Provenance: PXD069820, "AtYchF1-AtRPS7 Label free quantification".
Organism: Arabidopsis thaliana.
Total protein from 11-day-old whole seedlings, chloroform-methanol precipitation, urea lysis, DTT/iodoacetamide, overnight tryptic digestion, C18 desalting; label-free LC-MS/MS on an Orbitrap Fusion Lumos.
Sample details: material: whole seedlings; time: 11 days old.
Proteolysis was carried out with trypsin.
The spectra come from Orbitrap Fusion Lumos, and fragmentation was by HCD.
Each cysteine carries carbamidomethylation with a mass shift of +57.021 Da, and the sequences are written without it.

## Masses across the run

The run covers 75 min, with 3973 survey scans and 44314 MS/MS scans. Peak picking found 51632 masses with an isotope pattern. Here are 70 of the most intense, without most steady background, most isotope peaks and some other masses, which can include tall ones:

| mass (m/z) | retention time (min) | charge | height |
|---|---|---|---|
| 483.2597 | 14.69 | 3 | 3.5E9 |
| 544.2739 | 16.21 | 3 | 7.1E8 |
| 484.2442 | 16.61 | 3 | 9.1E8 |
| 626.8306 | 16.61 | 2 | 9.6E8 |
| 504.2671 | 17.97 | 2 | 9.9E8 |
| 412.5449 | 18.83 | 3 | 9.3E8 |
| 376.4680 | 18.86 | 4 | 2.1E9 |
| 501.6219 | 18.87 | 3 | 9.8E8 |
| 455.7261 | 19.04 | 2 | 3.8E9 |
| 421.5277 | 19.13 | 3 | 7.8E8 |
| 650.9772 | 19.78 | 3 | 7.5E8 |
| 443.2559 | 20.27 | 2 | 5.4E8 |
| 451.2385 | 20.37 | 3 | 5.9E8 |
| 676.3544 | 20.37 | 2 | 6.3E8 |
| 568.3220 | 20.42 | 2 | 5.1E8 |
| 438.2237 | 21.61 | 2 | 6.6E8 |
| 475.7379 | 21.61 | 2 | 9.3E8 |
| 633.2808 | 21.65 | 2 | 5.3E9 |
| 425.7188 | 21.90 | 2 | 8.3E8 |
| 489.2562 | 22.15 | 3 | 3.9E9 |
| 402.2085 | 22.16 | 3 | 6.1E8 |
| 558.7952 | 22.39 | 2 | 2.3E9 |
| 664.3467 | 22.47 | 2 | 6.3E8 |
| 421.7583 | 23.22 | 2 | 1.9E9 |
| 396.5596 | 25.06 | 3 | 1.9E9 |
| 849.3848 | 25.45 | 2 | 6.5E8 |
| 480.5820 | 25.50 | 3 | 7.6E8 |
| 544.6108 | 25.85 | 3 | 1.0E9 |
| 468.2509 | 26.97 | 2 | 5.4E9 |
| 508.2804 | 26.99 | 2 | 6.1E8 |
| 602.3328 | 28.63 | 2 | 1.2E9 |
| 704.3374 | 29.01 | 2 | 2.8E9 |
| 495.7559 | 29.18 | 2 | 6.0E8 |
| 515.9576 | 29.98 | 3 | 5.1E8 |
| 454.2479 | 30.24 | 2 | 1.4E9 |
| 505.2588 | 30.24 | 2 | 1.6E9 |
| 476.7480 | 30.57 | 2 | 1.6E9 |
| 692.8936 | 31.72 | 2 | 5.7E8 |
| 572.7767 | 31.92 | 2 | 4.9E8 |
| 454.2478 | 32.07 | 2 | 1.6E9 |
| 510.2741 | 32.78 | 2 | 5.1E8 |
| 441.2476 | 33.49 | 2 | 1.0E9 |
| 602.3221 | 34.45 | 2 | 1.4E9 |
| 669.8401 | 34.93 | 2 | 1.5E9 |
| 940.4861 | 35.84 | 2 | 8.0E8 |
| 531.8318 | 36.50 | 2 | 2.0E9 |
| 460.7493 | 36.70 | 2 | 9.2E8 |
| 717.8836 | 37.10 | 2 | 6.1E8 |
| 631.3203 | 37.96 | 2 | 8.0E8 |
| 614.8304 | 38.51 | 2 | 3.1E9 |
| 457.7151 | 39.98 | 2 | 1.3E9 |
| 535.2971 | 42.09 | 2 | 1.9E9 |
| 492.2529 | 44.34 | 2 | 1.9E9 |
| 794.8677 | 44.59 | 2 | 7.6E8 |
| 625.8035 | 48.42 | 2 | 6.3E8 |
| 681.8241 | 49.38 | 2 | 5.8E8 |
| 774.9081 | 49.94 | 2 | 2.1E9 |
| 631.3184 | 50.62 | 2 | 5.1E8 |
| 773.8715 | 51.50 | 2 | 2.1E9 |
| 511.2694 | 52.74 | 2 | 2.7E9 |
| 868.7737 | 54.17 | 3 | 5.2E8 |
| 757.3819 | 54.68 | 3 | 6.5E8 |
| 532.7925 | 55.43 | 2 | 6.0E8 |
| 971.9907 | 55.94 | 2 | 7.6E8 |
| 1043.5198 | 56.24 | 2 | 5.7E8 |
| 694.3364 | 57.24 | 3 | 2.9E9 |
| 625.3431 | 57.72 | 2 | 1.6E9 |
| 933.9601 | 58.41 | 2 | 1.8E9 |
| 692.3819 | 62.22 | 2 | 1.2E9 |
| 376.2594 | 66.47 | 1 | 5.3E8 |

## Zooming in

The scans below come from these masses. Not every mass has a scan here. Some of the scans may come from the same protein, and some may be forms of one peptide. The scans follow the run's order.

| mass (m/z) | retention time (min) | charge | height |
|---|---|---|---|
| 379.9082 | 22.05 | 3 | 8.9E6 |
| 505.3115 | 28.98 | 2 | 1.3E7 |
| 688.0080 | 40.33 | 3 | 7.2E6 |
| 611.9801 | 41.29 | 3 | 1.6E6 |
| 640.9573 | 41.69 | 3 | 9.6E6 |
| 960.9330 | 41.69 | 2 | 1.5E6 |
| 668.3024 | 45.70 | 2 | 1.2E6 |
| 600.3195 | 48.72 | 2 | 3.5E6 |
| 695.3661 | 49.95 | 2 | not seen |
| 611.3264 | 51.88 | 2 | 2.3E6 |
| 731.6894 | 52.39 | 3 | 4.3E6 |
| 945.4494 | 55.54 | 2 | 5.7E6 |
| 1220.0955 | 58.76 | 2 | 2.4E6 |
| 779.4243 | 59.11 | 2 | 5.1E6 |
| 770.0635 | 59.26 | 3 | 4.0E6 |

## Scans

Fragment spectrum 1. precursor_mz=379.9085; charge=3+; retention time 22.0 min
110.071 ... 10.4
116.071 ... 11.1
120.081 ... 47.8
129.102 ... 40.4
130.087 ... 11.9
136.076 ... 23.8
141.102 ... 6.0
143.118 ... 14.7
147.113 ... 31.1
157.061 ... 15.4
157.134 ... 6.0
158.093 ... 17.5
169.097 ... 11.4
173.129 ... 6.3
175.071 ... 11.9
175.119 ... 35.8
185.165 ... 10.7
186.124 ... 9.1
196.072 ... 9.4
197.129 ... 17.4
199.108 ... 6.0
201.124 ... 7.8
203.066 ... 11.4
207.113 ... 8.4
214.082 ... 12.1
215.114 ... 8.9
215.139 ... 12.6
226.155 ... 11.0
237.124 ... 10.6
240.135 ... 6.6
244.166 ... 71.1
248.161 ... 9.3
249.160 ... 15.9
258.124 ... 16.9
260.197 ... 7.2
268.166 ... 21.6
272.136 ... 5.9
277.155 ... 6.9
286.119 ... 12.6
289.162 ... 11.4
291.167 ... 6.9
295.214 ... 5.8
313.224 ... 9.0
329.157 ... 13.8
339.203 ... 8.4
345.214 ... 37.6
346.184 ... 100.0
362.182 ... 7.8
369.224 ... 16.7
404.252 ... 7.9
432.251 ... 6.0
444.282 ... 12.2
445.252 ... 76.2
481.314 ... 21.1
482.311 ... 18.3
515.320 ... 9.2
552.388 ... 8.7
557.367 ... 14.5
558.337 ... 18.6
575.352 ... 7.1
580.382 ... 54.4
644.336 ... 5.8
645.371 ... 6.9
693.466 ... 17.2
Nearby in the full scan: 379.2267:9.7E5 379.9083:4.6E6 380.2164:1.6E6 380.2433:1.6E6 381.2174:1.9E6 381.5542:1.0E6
Best candidate: KLAPAVIVGGGR
Probability correct: 99%
Alternative assignments: n/a
Source protein: hypothetical protein (AT9943_LOCUS1391, A0A7G2DTK3)
Peak assignments: 175.12 = y1; 289.16 = y3; 346.18 = y4; 445.25 = y5; 558.34 = y6; 313.22 = b3; 481.31 = b5; 580.38 = b6; 693.47 = b7; 158.09 = y1-NH3; 215.11 = y2-NH3; 272.14 = y3-NH3; 329.16 = y4-NH3; 295.21 = b3-H2O; 197.13 = b4-NH3++; 552.39 = a6; 240.14 = int(APA); 268.17 = int(PAV); 339.20 = int(APAV)

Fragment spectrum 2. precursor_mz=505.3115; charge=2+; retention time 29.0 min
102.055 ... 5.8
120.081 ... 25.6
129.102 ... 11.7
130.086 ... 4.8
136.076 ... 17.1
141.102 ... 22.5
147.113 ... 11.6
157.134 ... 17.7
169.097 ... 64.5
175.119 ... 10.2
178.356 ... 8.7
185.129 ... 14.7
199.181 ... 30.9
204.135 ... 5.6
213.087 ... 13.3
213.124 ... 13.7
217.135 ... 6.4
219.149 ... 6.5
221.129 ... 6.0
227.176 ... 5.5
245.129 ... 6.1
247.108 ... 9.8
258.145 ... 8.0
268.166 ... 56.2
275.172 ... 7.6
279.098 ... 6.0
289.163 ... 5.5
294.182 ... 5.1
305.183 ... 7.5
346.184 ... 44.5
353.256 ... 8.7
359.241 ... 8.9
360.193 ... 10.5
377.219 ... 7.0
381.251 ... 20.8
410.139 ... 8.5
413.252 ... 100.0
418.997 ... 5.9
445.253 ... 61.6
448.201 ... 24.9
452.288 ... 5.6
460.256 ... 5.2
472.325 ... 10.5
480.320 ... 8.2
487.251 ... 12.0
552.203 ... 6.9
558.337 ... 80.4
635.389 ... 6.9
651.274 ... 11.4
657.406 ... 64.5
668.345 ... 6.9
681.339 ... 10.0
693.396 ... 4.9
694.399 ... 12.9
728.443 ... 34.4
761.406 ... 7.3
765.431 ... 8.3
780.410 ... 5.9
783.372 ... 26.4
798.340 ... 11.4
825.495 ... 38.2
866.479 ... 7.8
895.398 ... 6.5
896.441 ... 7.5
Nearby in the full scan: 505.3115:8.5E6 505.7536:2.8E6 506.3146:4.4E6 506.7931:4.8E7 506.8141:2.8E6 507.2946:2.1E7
Compared with scan 1, the neutral mass is about 128.10 Da lighter. Recurring here: scan 1's y1, y3, y4, y5 and y6. Moved by the same mass: scan 1's b3 to 185.13 (b2 here), b6 to 452.29 (b5 here).
Best candidate: LAPAVIVGGGR
Probability correct: 99%
Alternative assignments: n/a
Source protein: hypothetical protein (AT9943_LOCUS1391, A0A7G2DTK3)
Peak assignments: 175.12 = y1; 289.16 = y3; 346.18 = y4; 445.25 = y5; 558.34 = y6; 657.41 = y7; 728.44 = y8; 825.50 = y9; 413.25 = y9++; 185.13 = b2; 452.29 = b5; 157.13 = a2; 141.10 = int(AP-CO); 169.10 = int(AP); 268.17 = int(PAV); 381.25 = int(PAVI); 480.32 = int(PAVIV)
Likely also present: IPFVCGCR, charge 2, m/z 504.74; its peaks: 552.20 = y4; 651.27 = y5; 798.34 = y6; 895.40 = y7

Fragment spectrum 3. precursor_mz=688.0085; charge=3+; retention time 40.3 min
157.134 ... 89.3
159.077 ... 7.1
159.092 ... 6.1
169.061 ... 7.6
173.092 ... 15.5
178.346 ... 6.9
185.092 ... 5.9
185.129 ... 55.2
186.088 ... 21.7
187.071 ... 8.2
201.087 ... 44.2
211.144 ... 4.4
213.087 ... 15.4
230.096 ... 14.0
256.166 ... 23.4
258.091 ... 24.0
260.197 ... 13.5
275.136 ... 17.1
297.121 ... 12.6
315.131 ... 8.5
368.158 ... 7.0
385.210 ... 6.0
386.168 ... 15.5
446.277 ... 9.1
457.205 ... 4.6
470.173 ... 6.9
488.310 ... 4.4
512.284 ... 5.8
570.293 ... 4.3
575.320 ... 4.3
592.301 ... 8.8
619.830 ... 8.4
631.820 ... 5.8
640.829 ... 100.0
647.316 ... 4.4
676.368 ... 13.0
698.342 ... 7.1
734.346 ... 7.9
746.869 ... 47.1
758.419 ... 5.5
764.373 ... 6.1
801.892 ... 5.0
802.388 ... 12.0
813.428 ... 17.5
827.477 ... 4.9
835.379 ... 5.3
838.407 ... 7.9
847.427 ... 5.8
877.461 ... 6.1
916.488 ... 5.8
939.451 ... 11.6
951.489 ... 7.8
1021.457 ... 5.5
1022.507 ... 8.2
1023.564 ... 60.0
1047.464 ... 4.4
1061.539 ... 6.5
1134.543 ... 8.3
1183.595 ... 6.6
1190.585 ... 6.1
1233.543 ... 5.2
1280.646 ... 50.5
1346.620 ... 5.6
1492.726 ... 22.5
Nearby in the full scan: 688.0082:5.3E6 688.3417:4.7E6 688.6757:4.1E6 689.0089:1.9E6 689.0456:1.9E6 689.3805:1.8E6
Best candidate: AIAEGQPDPCPLHTEWLK
Probability correct: 99%
Alternative assignments: n/a
Source protein: hypothetical protein (AT9943_LOCUS1391, A0A7G2DTK3)
Peak assignments: 260.20 = y2; 446.28 = y3; 575.32 = y4; 676.37 = y5; 813.43 = y6; 1023.56 = y8; 512.28 = y8++; 1183.60 = y9; 592.30 = y9++; 1280.65 = y10; 640.83 = y10++; 698.34 = y11++; 1492.73 = y12; 746.87 = y12++; 939.45 = y16++; 185.13 = b2; 256.17 = b3; 385.21 = b4; 570.29 = b6; 631.82 = y10-H2O++; 801.89 = y13-H2O++; 802.39 = y13-NH3++; 157.13 = a2; 159.08 = int(EG-CO); 169.06 = int(EG-H2O); 173.09 = int(AE-CO); 185.09 = int(PD-CO); 186.09 = int(GQ); 187.07 = int(EG); 201.09 = int(AE); 211.14 = int(PL); 213.09 = int(PD); 230.10 = int(PC-CO); 258.09 = int(PC); 297.12 = int(EGQ-H2O); 315.13 = int(EGQ); 368.16 = int(HTE); 386.17 = int(AEGQ); 470.17 = int(PDPC); 764.37 = int(PLHTEW); 159.09 = immonium W

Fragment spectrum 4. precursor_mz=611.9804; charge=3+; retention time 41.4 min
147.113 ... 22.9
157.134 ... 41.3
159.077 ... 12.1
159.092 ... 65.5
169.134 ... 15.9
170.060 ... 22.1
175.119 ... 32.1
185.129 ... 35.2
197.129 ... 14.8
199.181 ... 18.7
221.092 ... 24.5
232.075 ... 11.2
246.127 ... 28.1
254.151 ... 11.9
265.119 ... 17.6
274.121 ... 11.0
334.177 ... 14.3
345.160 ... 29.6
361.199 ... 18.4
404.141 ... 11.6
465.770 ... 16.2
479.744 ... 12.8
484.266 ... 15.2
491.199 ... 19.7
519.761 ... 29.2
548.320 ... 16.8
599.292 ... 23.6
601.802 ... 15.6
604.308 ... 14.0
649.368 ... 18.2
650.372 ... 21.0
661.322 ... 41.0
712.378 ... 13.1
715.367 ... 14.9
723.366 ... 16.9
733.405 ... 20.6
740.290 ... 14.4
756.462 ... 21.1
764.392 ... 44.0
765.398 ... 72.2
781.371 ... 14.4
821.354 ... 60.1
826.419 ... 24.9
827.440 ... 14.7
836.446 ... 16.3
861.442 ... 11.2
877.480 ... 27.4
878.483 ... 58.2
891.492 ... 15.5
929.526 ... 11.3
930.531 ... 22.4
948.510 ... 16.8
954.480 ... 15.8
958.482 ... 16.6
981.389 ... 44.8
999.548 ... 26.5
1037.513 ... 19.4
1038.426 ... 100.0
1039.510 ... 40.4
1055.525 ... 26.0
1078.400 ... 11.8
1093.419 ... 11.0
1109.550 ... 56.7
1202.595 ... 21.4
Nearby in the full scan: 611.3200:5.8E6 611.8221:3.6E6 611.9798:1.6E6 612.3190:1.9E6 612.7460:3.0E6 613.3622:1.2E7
Best candidate: YGLAAGVFTQNLDTAHR
Probability correct: 99%
Alternative assignments: n/a
Source protein: Aldehyde dehydrogenase family 2 member B7, mitochondrial (ALDH2B7, Q8S528)
Peak assignments: 175.12 = y1; 484.27 = y4; 599.29 = y5; 712.38 = y6; 826.42 = y7; 954.48 = y8; 1055.53 = y9; 1202.60 = y10; 601.80 = y10++; 715.37 = y13++; 221.09 = b2; 334.18 = b3; 1037.51 = y9-H2O
Likely also present: IACLDFNLQK, charge 2, m/z 611.32; its peaks: 147.11 = y1; 185.13 = b2; 345.16 = b3; 649.37 = y5; 764.39 = y6; 877.48 = y7

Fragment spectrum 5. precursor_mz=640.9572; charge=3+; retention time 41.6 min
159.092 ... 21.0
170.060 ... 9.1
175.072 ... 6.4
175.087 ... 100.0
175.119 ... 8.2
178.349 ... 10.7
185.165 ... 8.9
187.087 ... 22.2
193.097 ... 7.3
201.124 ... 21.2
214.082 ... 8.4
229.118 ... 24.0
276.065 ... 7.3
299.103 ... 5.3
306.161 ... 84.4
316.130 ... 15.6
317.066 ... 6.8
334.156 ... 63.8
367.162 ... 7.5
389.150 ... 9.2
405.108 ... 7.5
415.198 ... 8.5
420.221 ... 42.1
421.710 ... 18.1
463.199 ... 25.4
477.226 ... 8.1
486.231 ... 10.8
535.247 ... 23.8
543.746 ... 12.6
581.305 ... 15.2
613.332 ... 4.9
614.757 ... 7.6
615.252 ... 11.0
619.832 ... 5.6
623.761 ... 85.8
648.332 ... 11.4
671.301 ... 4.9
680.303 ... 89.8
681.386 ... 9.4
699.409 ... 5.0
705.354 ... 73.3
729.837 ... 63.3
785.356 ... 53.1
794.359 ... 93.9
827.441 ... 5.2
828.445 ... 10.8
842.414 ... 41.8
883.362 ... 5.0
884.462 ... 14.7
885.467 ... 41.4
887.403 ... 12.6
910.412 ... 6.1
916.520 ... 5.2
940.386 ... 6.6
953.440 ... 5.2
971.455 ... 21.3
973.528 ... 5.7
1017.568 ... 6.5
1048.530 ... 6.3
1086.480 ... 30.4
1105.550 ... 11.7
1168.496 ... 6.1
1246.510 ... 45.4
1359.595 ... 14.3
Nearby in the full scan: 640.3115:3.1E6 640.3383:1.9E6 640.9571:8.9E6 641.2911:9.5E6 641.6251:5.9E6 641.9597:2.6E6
Best candidate: FWEVICDEHGIDSTGR
Probability correct: 99%
Alternative assignments: n/a
Source protein: Tubulin beta-5 chain (TUBB5, P29513)
Peak assignments: 175.12 = y1; 420.22 = y4; 535.25 = y5; 648.33 = y6; 705.35 = y7; 842.41 = y8; 421.71 = y8++; 971.46 = y9; 486.23 = y9++; 1086.48 = y10; 543.75 = y10++; 1246.51 = y11; 623.76 = y11++; 1359.60 = y12; 680.30 = y12++; 729.84 = y13++; 794.36 = y14++; 887.40 = y15++; 334.16 = b2; 463.20 = b3; 953.44 = y9-H2O; 477.23 = y9-H2O++; 614.76 = y11-H2O++; 615.25 = y11-NH3++; 671.30 = y12-H2O++; 785.36 = y14-H2O++; 306.16 = a2; 201.12 = int(EV-CO); 229.12 = int(EV); 276.07 = int(CD); 316.13 = int(WE); 389.15 = int(ICD); 405.11 = int(CDE); 415.20 = int(WEV); 159.09 = immonium W

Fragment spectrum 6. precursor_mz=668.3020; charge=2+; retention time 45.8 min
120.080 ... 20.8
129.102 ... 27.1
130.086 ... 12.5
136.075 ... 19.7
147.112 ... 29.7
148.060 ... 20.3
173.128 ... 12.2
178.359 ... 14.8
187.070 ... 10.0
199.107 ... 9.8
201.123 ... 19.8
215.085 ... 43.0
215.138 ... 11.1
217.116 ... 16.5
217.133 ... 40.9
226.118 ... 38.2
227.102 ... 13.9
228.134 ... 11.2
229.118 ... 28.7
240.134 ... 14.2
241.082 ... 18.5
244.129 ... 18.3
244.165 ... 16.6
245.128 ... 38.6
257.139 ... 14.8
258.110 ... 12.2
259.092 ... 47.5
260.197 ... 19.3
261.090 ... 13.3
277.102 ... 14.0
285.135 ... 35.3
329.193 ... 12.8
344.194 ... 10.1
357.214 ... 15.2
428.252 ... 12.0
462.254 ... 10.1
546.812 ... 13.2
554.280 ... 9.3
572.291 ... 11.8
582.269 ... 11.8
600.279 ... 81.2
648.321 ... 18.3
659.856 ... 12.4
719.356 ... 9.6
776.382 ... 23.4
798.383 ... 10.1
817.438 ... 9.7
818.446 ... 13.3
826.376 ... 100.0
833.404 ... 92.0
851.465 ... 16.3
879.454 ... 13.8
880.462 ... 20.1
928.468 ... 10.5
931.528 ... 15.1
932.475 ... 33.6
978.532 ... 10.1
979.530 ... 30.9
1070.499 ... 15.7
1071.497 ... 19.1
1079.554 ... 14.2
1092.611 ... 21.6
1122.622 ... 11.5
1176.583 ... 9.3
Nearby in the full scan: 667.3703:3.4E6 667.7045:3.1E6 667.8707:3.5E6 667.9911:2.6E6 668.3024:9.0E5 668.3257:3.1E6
Best candidate: VEITEVGEAMEE
Probability correct: 90%
Alternative assignments: n/a
Source protein: Proteasome subunit beta type-7-A (PBB1, O23710)
Peak assignments: 148.06 = y1; 277.10 = y2; 229.12 = b2; 572.29 = b5; 928.47 = b9; 259.09 = y2-H2O; 554.28 = b5-H2O; 201.12 = a2
Likely also present: HFSLDPEPFVGGAGESDIK, charge 3, m/z 667.99; its peaks: 147.11 = y1; 260.20 = y2; 285.14 = b2; 462.25 = y4; 600.28 = b5; 648.32 = y6; 719.36 = y7; 776.38 = y8; 826.38 = b7; 1176.58 = y12

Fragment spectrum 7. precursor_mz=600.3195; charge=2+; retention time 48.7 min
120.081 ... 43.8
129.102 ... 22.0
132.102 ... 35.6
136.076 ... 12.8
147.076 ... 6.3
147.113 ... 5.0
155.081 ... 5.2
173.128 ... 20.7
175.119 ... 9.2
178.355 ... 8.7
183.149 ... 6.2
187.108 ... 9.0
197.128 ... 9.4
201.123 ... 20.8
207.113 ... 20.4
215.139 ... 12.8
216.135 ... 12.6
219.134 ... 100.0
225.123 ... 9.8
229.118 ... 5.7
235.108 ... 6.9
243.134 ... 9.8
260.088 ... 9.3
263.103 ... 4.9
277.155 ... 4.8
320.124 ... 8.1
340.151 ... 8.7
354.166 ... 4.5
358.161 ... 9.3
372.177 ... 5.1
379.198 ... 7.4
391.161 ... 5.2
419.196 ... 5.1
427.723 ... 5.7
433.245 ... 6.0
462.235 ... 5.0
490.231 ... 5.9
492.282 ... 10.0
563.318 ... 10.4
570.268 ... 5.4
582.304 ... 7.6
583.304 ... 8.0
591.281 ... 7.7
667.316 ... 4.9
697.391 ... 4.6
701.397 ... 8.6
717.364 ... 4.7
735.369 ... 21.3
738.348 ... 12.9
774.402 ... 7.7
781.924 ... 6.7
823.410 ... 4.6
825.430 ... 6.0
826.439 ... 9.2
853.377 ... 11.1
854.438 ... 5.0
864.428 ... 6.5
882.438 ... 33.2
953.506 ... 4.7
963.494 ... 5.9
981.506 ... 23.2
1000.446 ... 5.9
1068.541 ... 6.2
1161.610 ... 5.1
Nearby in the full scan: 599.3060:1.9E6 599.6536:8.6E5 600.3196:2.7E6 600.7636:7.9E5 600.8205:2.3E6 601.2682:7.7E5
Best candidate: LYPHQGRNSK
Probability correct: 40%
Alternative assignments: something unlisted (confidence 60%)
Source protein: Gag/pol polyprotein (Q9C5V1), if the peptide is right
Peak assignments: 147.11 = y1; 826.44 = y7; 462.24 = y8++; 277.16 = b2; 129.10 = y1-H2O; 216.14 = y2-H2O; 1068.54 = y9-H2O; 136.08 = immonium Y

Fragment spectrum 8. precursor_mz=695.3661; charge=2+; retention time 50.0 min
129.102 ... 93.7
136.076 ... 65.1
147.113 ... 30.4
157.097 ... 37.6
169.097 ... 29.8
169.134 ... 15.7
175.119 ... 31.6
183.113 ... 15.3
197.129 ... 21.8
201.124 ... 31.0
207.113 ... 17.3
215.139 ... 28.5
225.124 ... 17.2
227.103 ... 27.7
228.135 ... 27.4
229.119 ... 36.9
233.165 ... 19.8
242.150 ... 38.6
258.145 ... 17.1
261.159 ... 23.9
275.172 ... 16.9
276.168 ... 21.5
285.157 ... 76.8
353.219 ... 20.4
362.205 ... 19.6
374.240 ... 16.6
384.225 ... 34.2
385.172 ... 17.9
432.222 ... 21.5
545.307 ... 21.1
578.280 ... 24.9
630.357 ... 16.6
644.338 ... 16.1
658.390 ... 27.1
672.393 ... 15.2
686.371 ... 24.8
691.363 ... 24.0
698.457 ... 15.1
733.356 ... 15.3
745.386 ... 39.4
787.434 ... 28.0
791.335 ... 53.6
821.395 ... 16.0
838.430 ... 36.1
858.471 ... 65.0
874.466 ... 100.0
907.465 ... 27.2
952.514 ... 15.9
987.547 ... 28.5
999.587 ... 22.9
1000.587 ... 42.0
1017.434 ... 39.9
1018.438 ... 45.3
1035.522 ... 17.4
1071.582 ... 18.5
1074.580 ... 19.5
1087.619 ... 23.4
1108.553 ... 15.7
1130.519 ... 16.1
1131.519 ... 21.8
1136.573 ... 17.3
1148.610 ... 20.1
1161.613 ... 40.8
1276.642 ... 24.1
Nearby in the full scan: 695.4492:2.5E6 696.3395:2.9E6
Best candidate: IDSSLSELLQER
Probability correct: 99%
Alternative assignments: n/a
Source protein: Adenylate kinase 2, chloroplastic (At5g47840, Q9FIJ7)
Peak assignments: 175.12 = y1; 432.22 = y3; 545.31 = y4; 658.39 = y5; 787.43 = y6; 874.47 = y7; 987.55 = y8; 1074.58 = y9; 1161.61 = y10; 1276.64 = y11; 229.12 = b2; 385.17 = b4-H2O; 201.12 = a2

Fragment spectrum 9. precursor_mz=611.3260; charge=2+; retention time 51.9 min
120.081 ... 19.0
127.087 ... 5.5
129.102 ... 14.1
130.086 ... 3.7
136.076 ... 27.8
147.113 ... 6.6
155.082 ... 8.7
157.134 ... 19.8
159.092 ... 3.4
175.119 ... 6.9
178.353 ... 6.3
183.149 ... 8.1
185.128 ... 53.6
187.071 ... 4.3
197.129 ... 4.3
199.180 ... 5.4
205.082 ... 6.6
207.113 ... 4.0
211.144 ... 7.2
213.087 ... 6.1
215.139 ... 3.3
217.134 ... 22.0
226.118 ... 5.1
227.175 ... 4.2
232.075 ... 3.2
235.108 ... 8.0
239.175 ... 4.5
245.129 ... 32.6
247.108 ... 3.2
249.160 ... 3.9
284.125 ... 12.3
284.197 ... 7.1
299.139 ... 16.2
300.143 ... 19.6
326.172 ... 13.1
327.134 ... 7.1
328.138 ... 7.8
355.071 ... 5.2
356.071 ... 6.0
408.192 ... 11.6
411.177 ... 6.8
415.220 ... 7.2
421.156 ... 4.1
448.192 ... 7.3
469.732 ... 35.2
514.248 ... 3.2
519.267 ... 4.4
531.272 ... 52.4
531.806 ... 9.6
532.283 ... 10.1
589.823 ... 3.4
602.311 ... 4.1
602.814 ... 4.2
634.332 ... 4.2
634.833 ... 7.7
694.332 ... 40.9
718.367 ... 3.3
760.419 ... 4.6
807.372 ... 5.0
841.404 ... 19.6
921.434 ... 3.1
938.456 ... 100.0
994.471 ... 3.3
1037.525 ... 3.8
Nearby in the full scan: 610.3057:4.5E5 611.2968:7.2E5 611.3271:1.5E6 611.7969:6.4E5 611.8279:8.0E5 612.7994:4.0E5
Best candidate: ALVPFYPMAGR
Probability correct: 99%
Alternative assignments: n/a
Source protein: Shikimate O-hydroxycinnamoyltransferase (HST, Q9FI78)
Peak assignments: 175.12 = y1; 531.27 = y5; 694.33 = y6; 841.40 = y7; 938.46 = y8; 469.73 = y8++; 1037.53 = y9; 519.27 = y9++; 185.13 = b2; 284.20 = b3; 514.25 = y5-NH3; 921.43 = y8-NH3; 157.13 = a2; 602.81 = precursor-NH3++; 197.13 = int(VP); 217.13 = int(PF-CO); 245.13 = int(PF); 408.19 = int(PFY); 120.08 = immonium F; 136.08 = immonium Y

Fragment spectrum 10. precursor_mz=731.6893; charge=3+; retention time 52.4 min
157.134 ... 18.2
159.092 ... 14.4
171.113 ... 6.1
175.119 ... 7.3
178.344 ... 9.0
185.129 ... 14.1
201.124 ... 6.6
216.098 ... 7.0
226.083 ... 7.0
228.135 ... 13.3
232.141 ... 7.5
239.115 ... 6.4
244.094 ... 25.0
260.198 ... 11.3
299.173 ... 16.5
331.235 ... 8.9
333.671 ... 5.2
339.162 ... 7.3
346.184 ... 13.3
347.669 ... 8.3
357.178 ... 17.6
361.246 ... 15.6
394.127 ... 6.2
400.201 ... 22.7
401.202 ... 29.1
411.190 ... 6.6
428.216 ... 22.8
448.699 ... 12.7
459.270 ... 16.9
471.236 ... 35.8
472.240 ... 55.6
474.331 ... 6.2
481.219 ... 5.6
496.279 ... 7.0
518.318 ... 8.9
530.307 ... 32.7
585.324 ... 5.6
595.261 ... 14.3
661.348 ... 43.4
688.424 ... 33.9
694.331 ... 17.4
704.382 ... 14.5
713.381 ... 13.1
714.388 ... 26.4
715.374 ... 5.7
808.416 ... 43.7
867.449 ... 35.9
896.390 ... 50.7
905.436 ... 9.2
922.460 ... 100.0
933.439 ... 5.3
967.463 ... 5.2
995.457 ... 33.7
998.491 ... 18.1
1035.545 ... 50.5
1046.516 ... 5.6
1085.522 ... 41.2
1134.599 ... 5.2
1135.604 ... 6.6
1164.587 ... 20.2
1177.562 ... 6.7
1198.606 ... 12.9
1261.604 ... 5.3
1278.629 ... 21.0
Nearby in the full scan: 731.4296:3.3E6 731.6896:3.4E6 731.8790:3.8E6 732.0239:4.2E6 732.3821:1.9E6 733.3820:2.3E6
Best candidate: THNQNVSDVLSMYDDITIK
Probability correct: 99%
Alternative assignments: n/a
Source protein: Adenylate kinase 2, chloroplastic (At5g47840, Q9FIJ7)
Peak assignments: 260.20 = y2; 361.25 = y3; 474.33 = y4; 704.38 = y6; 867.45 = y7; 998.49 = y8; 1085.52 = y9; 1198.61 = y10; 1046.52 = y18++; 239.12 = b2; 481.22 = b4; 595.26 = b5; 694.33 = b6; 347.67 = b6++; 896.39 = b8; 448.70 = b8++; 995.46 = b9; 1177.56 = b11-H2O; 967.46 = a9; 394.13 = int(YDD); 401.20 = int(VSDV)
Likely also present: ALNELNFMALNGR, charge 2, m/z 731.88; its peaks: 175.12 = y1; 185.13 = b2; 232.14 = y2; 299.17 = b3; 346.18 = y3; 428.22 = b4; 459.27 = y4; 530.31 = y5; 661.35 = y6; 808.42 = y7; 922.46 = y8; 1035.55 = y9; 1164.59 = y10; 1278.63 = y11

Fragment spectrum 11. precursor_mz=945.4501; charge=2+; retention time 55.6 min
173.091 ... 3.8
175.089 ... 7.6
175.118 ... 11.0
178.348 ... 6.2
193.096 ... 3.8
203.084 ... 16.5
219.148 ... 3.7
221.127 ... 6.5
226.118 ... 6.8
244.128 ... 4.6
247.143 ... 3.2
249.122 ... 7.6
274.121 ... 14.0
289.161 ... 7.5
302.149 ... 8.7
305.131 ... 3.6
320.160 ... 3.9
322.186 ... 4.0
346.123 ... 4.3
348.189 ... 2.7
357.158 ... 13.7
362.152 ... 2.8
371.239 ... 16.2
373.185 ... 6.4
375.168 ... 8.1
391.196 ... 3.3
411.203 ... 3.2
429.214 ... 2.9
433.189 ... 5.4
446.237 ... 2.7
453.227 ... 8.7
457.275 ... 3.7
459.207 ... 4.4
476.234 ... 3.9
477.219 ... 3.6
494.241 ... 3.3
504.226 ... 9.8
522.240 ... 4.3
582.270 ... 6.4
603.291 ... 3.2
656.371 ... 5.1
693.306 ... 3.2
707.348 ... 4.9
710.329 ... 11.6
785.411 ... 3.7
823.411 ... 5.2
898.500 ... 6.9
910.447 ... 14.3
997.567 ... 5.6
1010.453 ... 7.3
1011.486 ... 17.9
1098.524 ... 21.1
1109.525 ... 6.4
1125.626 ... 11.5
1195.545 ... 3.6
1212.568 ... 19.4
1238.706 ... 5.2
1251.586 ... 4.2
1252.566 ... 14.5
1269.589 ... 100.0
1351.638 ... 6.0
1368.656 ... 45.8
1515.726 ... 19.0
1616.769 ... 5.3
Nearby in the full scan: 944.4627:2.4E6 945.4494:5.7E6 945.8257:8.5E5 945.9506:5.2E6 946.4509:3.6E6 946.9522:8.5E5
Best candidate: MAATFVGNSTSIQEMFR
Probability correct: 99%
Alternative assignments: n/a
Source protein: Tubulin beta-5 chain (TUBB5, P29513)
Peak assignments: 175.12 = y1; 322.19 = y2; 453.23 = y3; 582.27 = y4; 710.33 = y5; 823.41 = y6; 910.45 = y7; 1011.49 = y8; 1098.52 = y9; 1212.57 = y10; 1269.59 = y11; 1368.66 = y12; 1515.73 = y13; 1616.77 = y14; 203.08 = b2; 274.12 = b3; 375.17 = b4; 522.24 = b5; 693.31 = y5-NH3; 1195.55 = y10-NH3; 1251.59 = y11-H2O; 1252.57 = y11-NH3; 1351.64 = y12-NH3; 357.16 = b4-H2O; 504.23 = b5-H2O; 603.29 = b6-H2O; 175.09 = a2; 494.24 = a5; 173.09 = int(AT); 219.15 = int(FV-CO); 221.13 = int(TF-CO); 226.12 = int(AAT-H2O); 244.13 = int(AAT); 247.14 = int(FV); 249.12 = int(TF); 302.15 = int(ATF-H2O); 320.16 = int(ATF); 348.19 = int(TFV); 391.20 = int(AATF)

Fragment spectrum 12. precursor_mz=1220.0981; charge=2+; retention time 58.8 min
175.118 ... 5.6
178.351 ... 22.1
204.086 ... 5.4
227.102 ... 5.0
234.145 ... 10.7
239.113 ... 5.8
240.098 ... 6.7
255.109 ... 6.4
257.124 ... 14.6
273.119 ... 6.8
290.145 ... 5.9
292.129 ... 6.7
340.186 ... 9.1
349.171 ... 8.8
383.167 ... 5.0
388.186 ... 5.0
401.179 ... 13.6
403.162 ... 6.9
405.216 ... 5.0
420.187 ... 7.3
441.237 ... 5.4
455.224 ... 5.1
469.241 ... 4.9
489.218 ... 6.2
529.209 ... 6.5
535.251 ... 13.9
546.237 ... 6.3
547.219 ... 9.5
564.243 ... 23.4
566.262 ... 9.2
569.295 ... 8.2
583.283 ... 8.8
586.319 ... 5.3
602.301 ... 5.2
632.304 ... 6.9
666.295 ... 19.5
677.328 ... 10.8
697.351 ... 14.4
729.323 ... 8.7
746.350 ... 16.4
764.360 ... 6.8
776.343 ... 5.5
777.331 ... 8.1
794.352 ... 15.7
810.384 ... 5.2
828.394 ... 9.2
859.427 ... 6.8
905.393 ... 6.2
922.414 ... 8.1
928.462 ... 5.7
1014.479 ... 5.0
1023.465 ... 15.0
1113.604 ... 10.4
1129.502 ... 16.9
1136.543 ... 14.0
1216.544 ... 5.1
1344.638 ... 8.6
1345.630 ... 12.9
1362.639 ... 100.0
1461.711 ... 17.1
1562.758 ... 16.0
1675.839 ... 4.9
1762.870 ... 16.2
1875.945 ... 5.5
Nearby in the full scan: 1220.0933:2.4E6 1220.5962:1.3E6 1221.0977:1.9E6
Best candidate: GSQQYISLTVPELTQQMWDSK
Probability correct: 99%
Alternative assignments: n/a
Source protein: Tubulin beta-5 chain (TUBB5, P29513)
Peak assignments: 234.15 = y2; 349.17 = y3; 535.25 = y4; 666.30 = y5; 794.35 = y6; 922.41 = y7; 1023.47 = y8; 1136.54 = y9; 1362.64 = y11; 1461.71 = y12; 1562.76 = y13; 1675.84 = y14; 1762.87 = y15; 1875.95 = y16; 273.12 = b3; 401.18 = b4; 564.24 = b5; 677.33 = b6; 764.36 = b7; 776.34 = y6-H2O; 777.33 = y6-NH3; 905.39 = y7-NH3; 1344.64 = y11-H2O; 255.11 = b3-H2O; 383.17 = b4-H2O; 546.24 = b5-H2O; 547.22 = b5-NH3; 746.35 = b7-H2O; 859.43 = b8-H2O; 227.10 = int(PE); 257.12 = int(QQ); 292.13 = int(QY); 340.19 = int(PEL); 405.22 = int(QYI); 420.19 = int(QQY); 441.24 = int(PELT); 569.30 = int(PELTQ); 697.35 = int(PELTQQ); 1345.63 = y11-H2O iso1

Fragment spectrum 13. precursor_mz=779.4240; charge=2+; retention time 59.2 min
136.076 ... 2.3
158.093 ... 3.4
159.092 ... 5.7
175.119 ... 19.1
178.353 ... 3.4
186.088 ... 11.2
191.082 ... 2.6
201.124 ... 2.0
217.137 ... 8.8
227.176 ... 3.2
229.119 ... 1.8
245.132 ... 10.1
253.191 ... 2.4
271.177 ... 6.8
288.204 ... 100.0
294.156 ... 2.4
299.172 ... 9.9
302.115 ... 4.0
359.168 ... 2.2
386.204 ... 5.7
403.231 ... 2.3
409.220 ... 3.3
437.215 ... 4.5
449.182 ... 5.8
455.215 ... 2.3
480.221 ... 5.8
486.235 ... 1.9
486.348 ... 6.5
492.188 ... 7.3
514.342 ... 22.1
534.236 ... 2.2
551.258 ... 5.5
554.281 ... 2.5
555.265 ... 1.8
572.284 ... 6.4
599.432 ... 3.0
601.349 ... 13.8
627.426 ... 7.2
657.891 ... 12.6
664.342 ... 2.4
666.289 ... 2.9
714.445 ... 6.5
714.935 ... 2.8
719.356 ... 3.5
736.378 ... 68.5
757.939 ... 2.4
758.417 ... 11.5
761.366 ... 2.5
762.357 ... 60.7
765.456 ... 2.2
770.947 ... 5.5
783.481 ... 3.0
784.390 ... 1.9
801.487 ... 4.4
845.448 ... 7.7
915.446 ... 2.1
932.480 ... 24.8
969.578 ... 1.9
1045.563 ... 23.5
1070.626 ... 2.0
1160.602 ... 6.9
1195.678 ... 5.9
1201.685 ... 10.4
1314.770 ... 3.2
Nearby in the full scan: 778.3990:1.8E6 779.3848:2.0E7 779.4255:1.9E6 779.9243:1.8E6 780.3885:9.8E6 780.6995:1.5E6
Best candidate: GQLVPDEIVVMMVK
Probability correct: 60%
Alternative assignments: something unlisted (confidence 40%)
Source protein: Adenylate kinase 2, chloroplastic (At5g47840, Q9FIJ7), if the peptide is right
Peak assignments: 1160.60 = y10; 186.09 = b2; 299.17 = b3; 1045.56 = y9-H2O; 572.28 = y10-NH3++; 158.09 = a2; 271.18 = a3

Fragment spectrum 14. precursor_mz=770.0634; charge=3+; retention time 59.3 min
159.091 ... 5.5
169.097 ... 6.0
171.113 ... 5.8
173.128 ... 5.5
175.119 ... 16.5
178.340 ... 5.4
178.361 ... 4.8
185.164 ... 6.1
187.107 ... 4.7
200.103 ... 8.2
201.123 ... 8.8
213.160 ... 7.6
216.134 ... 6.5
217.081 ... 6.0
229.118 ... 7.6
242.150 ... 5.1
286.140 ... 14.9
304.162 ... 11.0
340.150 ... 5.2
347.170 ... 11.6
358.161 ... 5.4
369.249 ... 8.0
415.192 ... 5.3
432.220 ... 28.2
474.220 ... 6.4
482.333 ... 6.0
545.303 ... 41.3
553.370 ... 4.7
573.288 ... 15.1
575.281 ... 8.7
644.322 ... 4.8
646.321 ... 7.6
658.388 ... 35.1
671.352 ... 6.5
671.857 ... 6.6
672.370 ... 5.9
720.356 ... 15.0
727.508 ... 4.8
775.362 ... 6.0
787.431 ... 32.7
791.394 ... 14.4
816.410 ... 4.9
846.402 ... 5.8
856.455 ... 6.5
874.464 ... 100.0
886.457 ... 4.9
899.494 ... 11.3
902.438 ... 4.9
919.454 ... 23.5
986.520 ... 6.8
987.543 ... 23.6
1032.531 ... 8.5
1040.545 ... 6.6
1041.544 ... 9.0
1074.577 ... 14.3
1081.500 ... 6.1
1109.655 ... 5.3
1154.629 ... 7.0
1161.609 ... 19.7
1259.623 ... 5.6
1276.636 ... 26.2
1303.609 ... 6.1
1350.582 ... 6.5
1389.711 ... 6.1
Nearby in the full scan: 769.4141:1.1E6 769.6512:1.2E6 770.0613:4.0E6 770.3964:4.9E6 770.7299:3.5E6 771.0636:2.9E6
Compared with scan 8, the neutral mass is about 918.45 Da heavier. Shared peaks include scan 8's y4, y5, y6, y7, y8, y9, y10 and y11.
Best candidate: SKEEVFAQIDSSLSELLQER
Probability correct: 99%
Alternative assignments: n/a
Source protein: Adenylate kinase 2, chloroplastic (At5g47840, Q9FIJ7)
Peak assignments: 175.12 = y1; 304.16 = y2; 432.22 = y3; 545.30 = y4; 658.39 = y5; 787.43 = y6; 874.46 = y7; 987.54 = y8; 1074.58 = y9; 1161.61 = y10; 1276.64 = y11; 1389.71 = y12; 216.13 = b2; 474.22 = b4; 573.29 = b5; 720.36 = b6; 791.39 = b7; 919.45 = b8; 1032.53 = b9; 415.19 = y3-NH3; 856.46 = y7-H2O; 1303.61 = b12-H2O; 173.13 = int(SL-CO); 200.10 = int(AQ); 201.12 = int(SL); 217.08 = int(SE); 229.12 = int(EV); 242.15 = int(QI); 340.15 = int(EEV-H2O); 347.17 = int(FAQ); 358.16 = int(EEV)

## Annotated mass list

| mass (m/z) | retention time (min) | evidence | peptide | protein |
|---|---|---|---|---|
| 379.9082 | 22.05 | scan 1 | KLAPAVIVGGGR | hypothetical protein (A0A7G2DTK3) |
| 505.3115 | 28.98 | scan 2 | LAPAVIVGGGR | hypothetical protein (A0A7G2DTK3) |
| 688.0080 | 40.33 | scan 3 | AIAEGQPDPCPLHTEWLK | hypothetical protein (A0A7G2DTK3) |
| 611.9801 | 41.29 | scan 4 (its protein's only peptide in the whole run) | YGLAAGVFTQNLDTAHR | ALDH2B7 (rests on one peptide) |
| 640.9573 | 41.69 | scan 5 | FWEVICDEHGIDSTGR | TUBB5 |
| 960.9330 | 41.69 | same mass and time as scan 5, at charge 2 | FWEVICDEHGIDSTGR | TUBB5 |
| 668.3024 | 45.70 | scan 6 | VEITEVGEAMEE | PBB1 |
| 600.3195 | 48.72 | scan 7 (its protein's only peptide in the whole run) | LYPHQGRNSK (only a guess) | Gag/pol polyprotein (Q9C5V1), if the peptide is right (rests on one peptide) |
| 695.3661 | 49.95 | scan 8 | IDSSLSELLQER | At5g47840 |
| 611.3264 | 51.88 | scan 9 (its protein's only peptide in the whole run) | ALVPFYPMAGR | HST (rests on one peptide) |
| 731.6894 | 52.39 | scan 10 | THNQNVSDVLSMYDDITIK | At5g47840 |
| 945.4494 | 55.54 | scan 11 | MAATFVGNSTSIQEMFR | TUBB5 |
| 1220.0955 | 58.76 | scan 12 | GSQQYISLTVPELTQQMWDSK | TUBB5 |
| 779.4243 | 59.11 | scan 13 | GQLVPDEIVVMMVK (uncertain) | At5g47840, if the peptide is right |
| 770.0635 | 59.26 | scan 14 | SKEEVFAQIDSSLSELLQER | At5g47840 |

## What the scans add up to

- Scans 1, 2 and 3: 3 peptides of hypothetical protein (AT9943_LOCUS1391, A0A7G2DTK3). These scans cover residues 53-64 and 291-308 of its 404 residues.
- Scans 5, 11 and 12: 3 peptides of Tubulin beta-5 chain (TUBB5, P29513). These scans cover residues 20-35, 278-298 and 364-380 of its 449 residues.
- Scans 8, 10 and 14: 3 peptides of Adenylate kinase 2, chloroplastic (At5g47840, Q9FIJ7). These scans cover residues 231-249 and 255-274 of its 283 residues. Scan 13 may belong here too.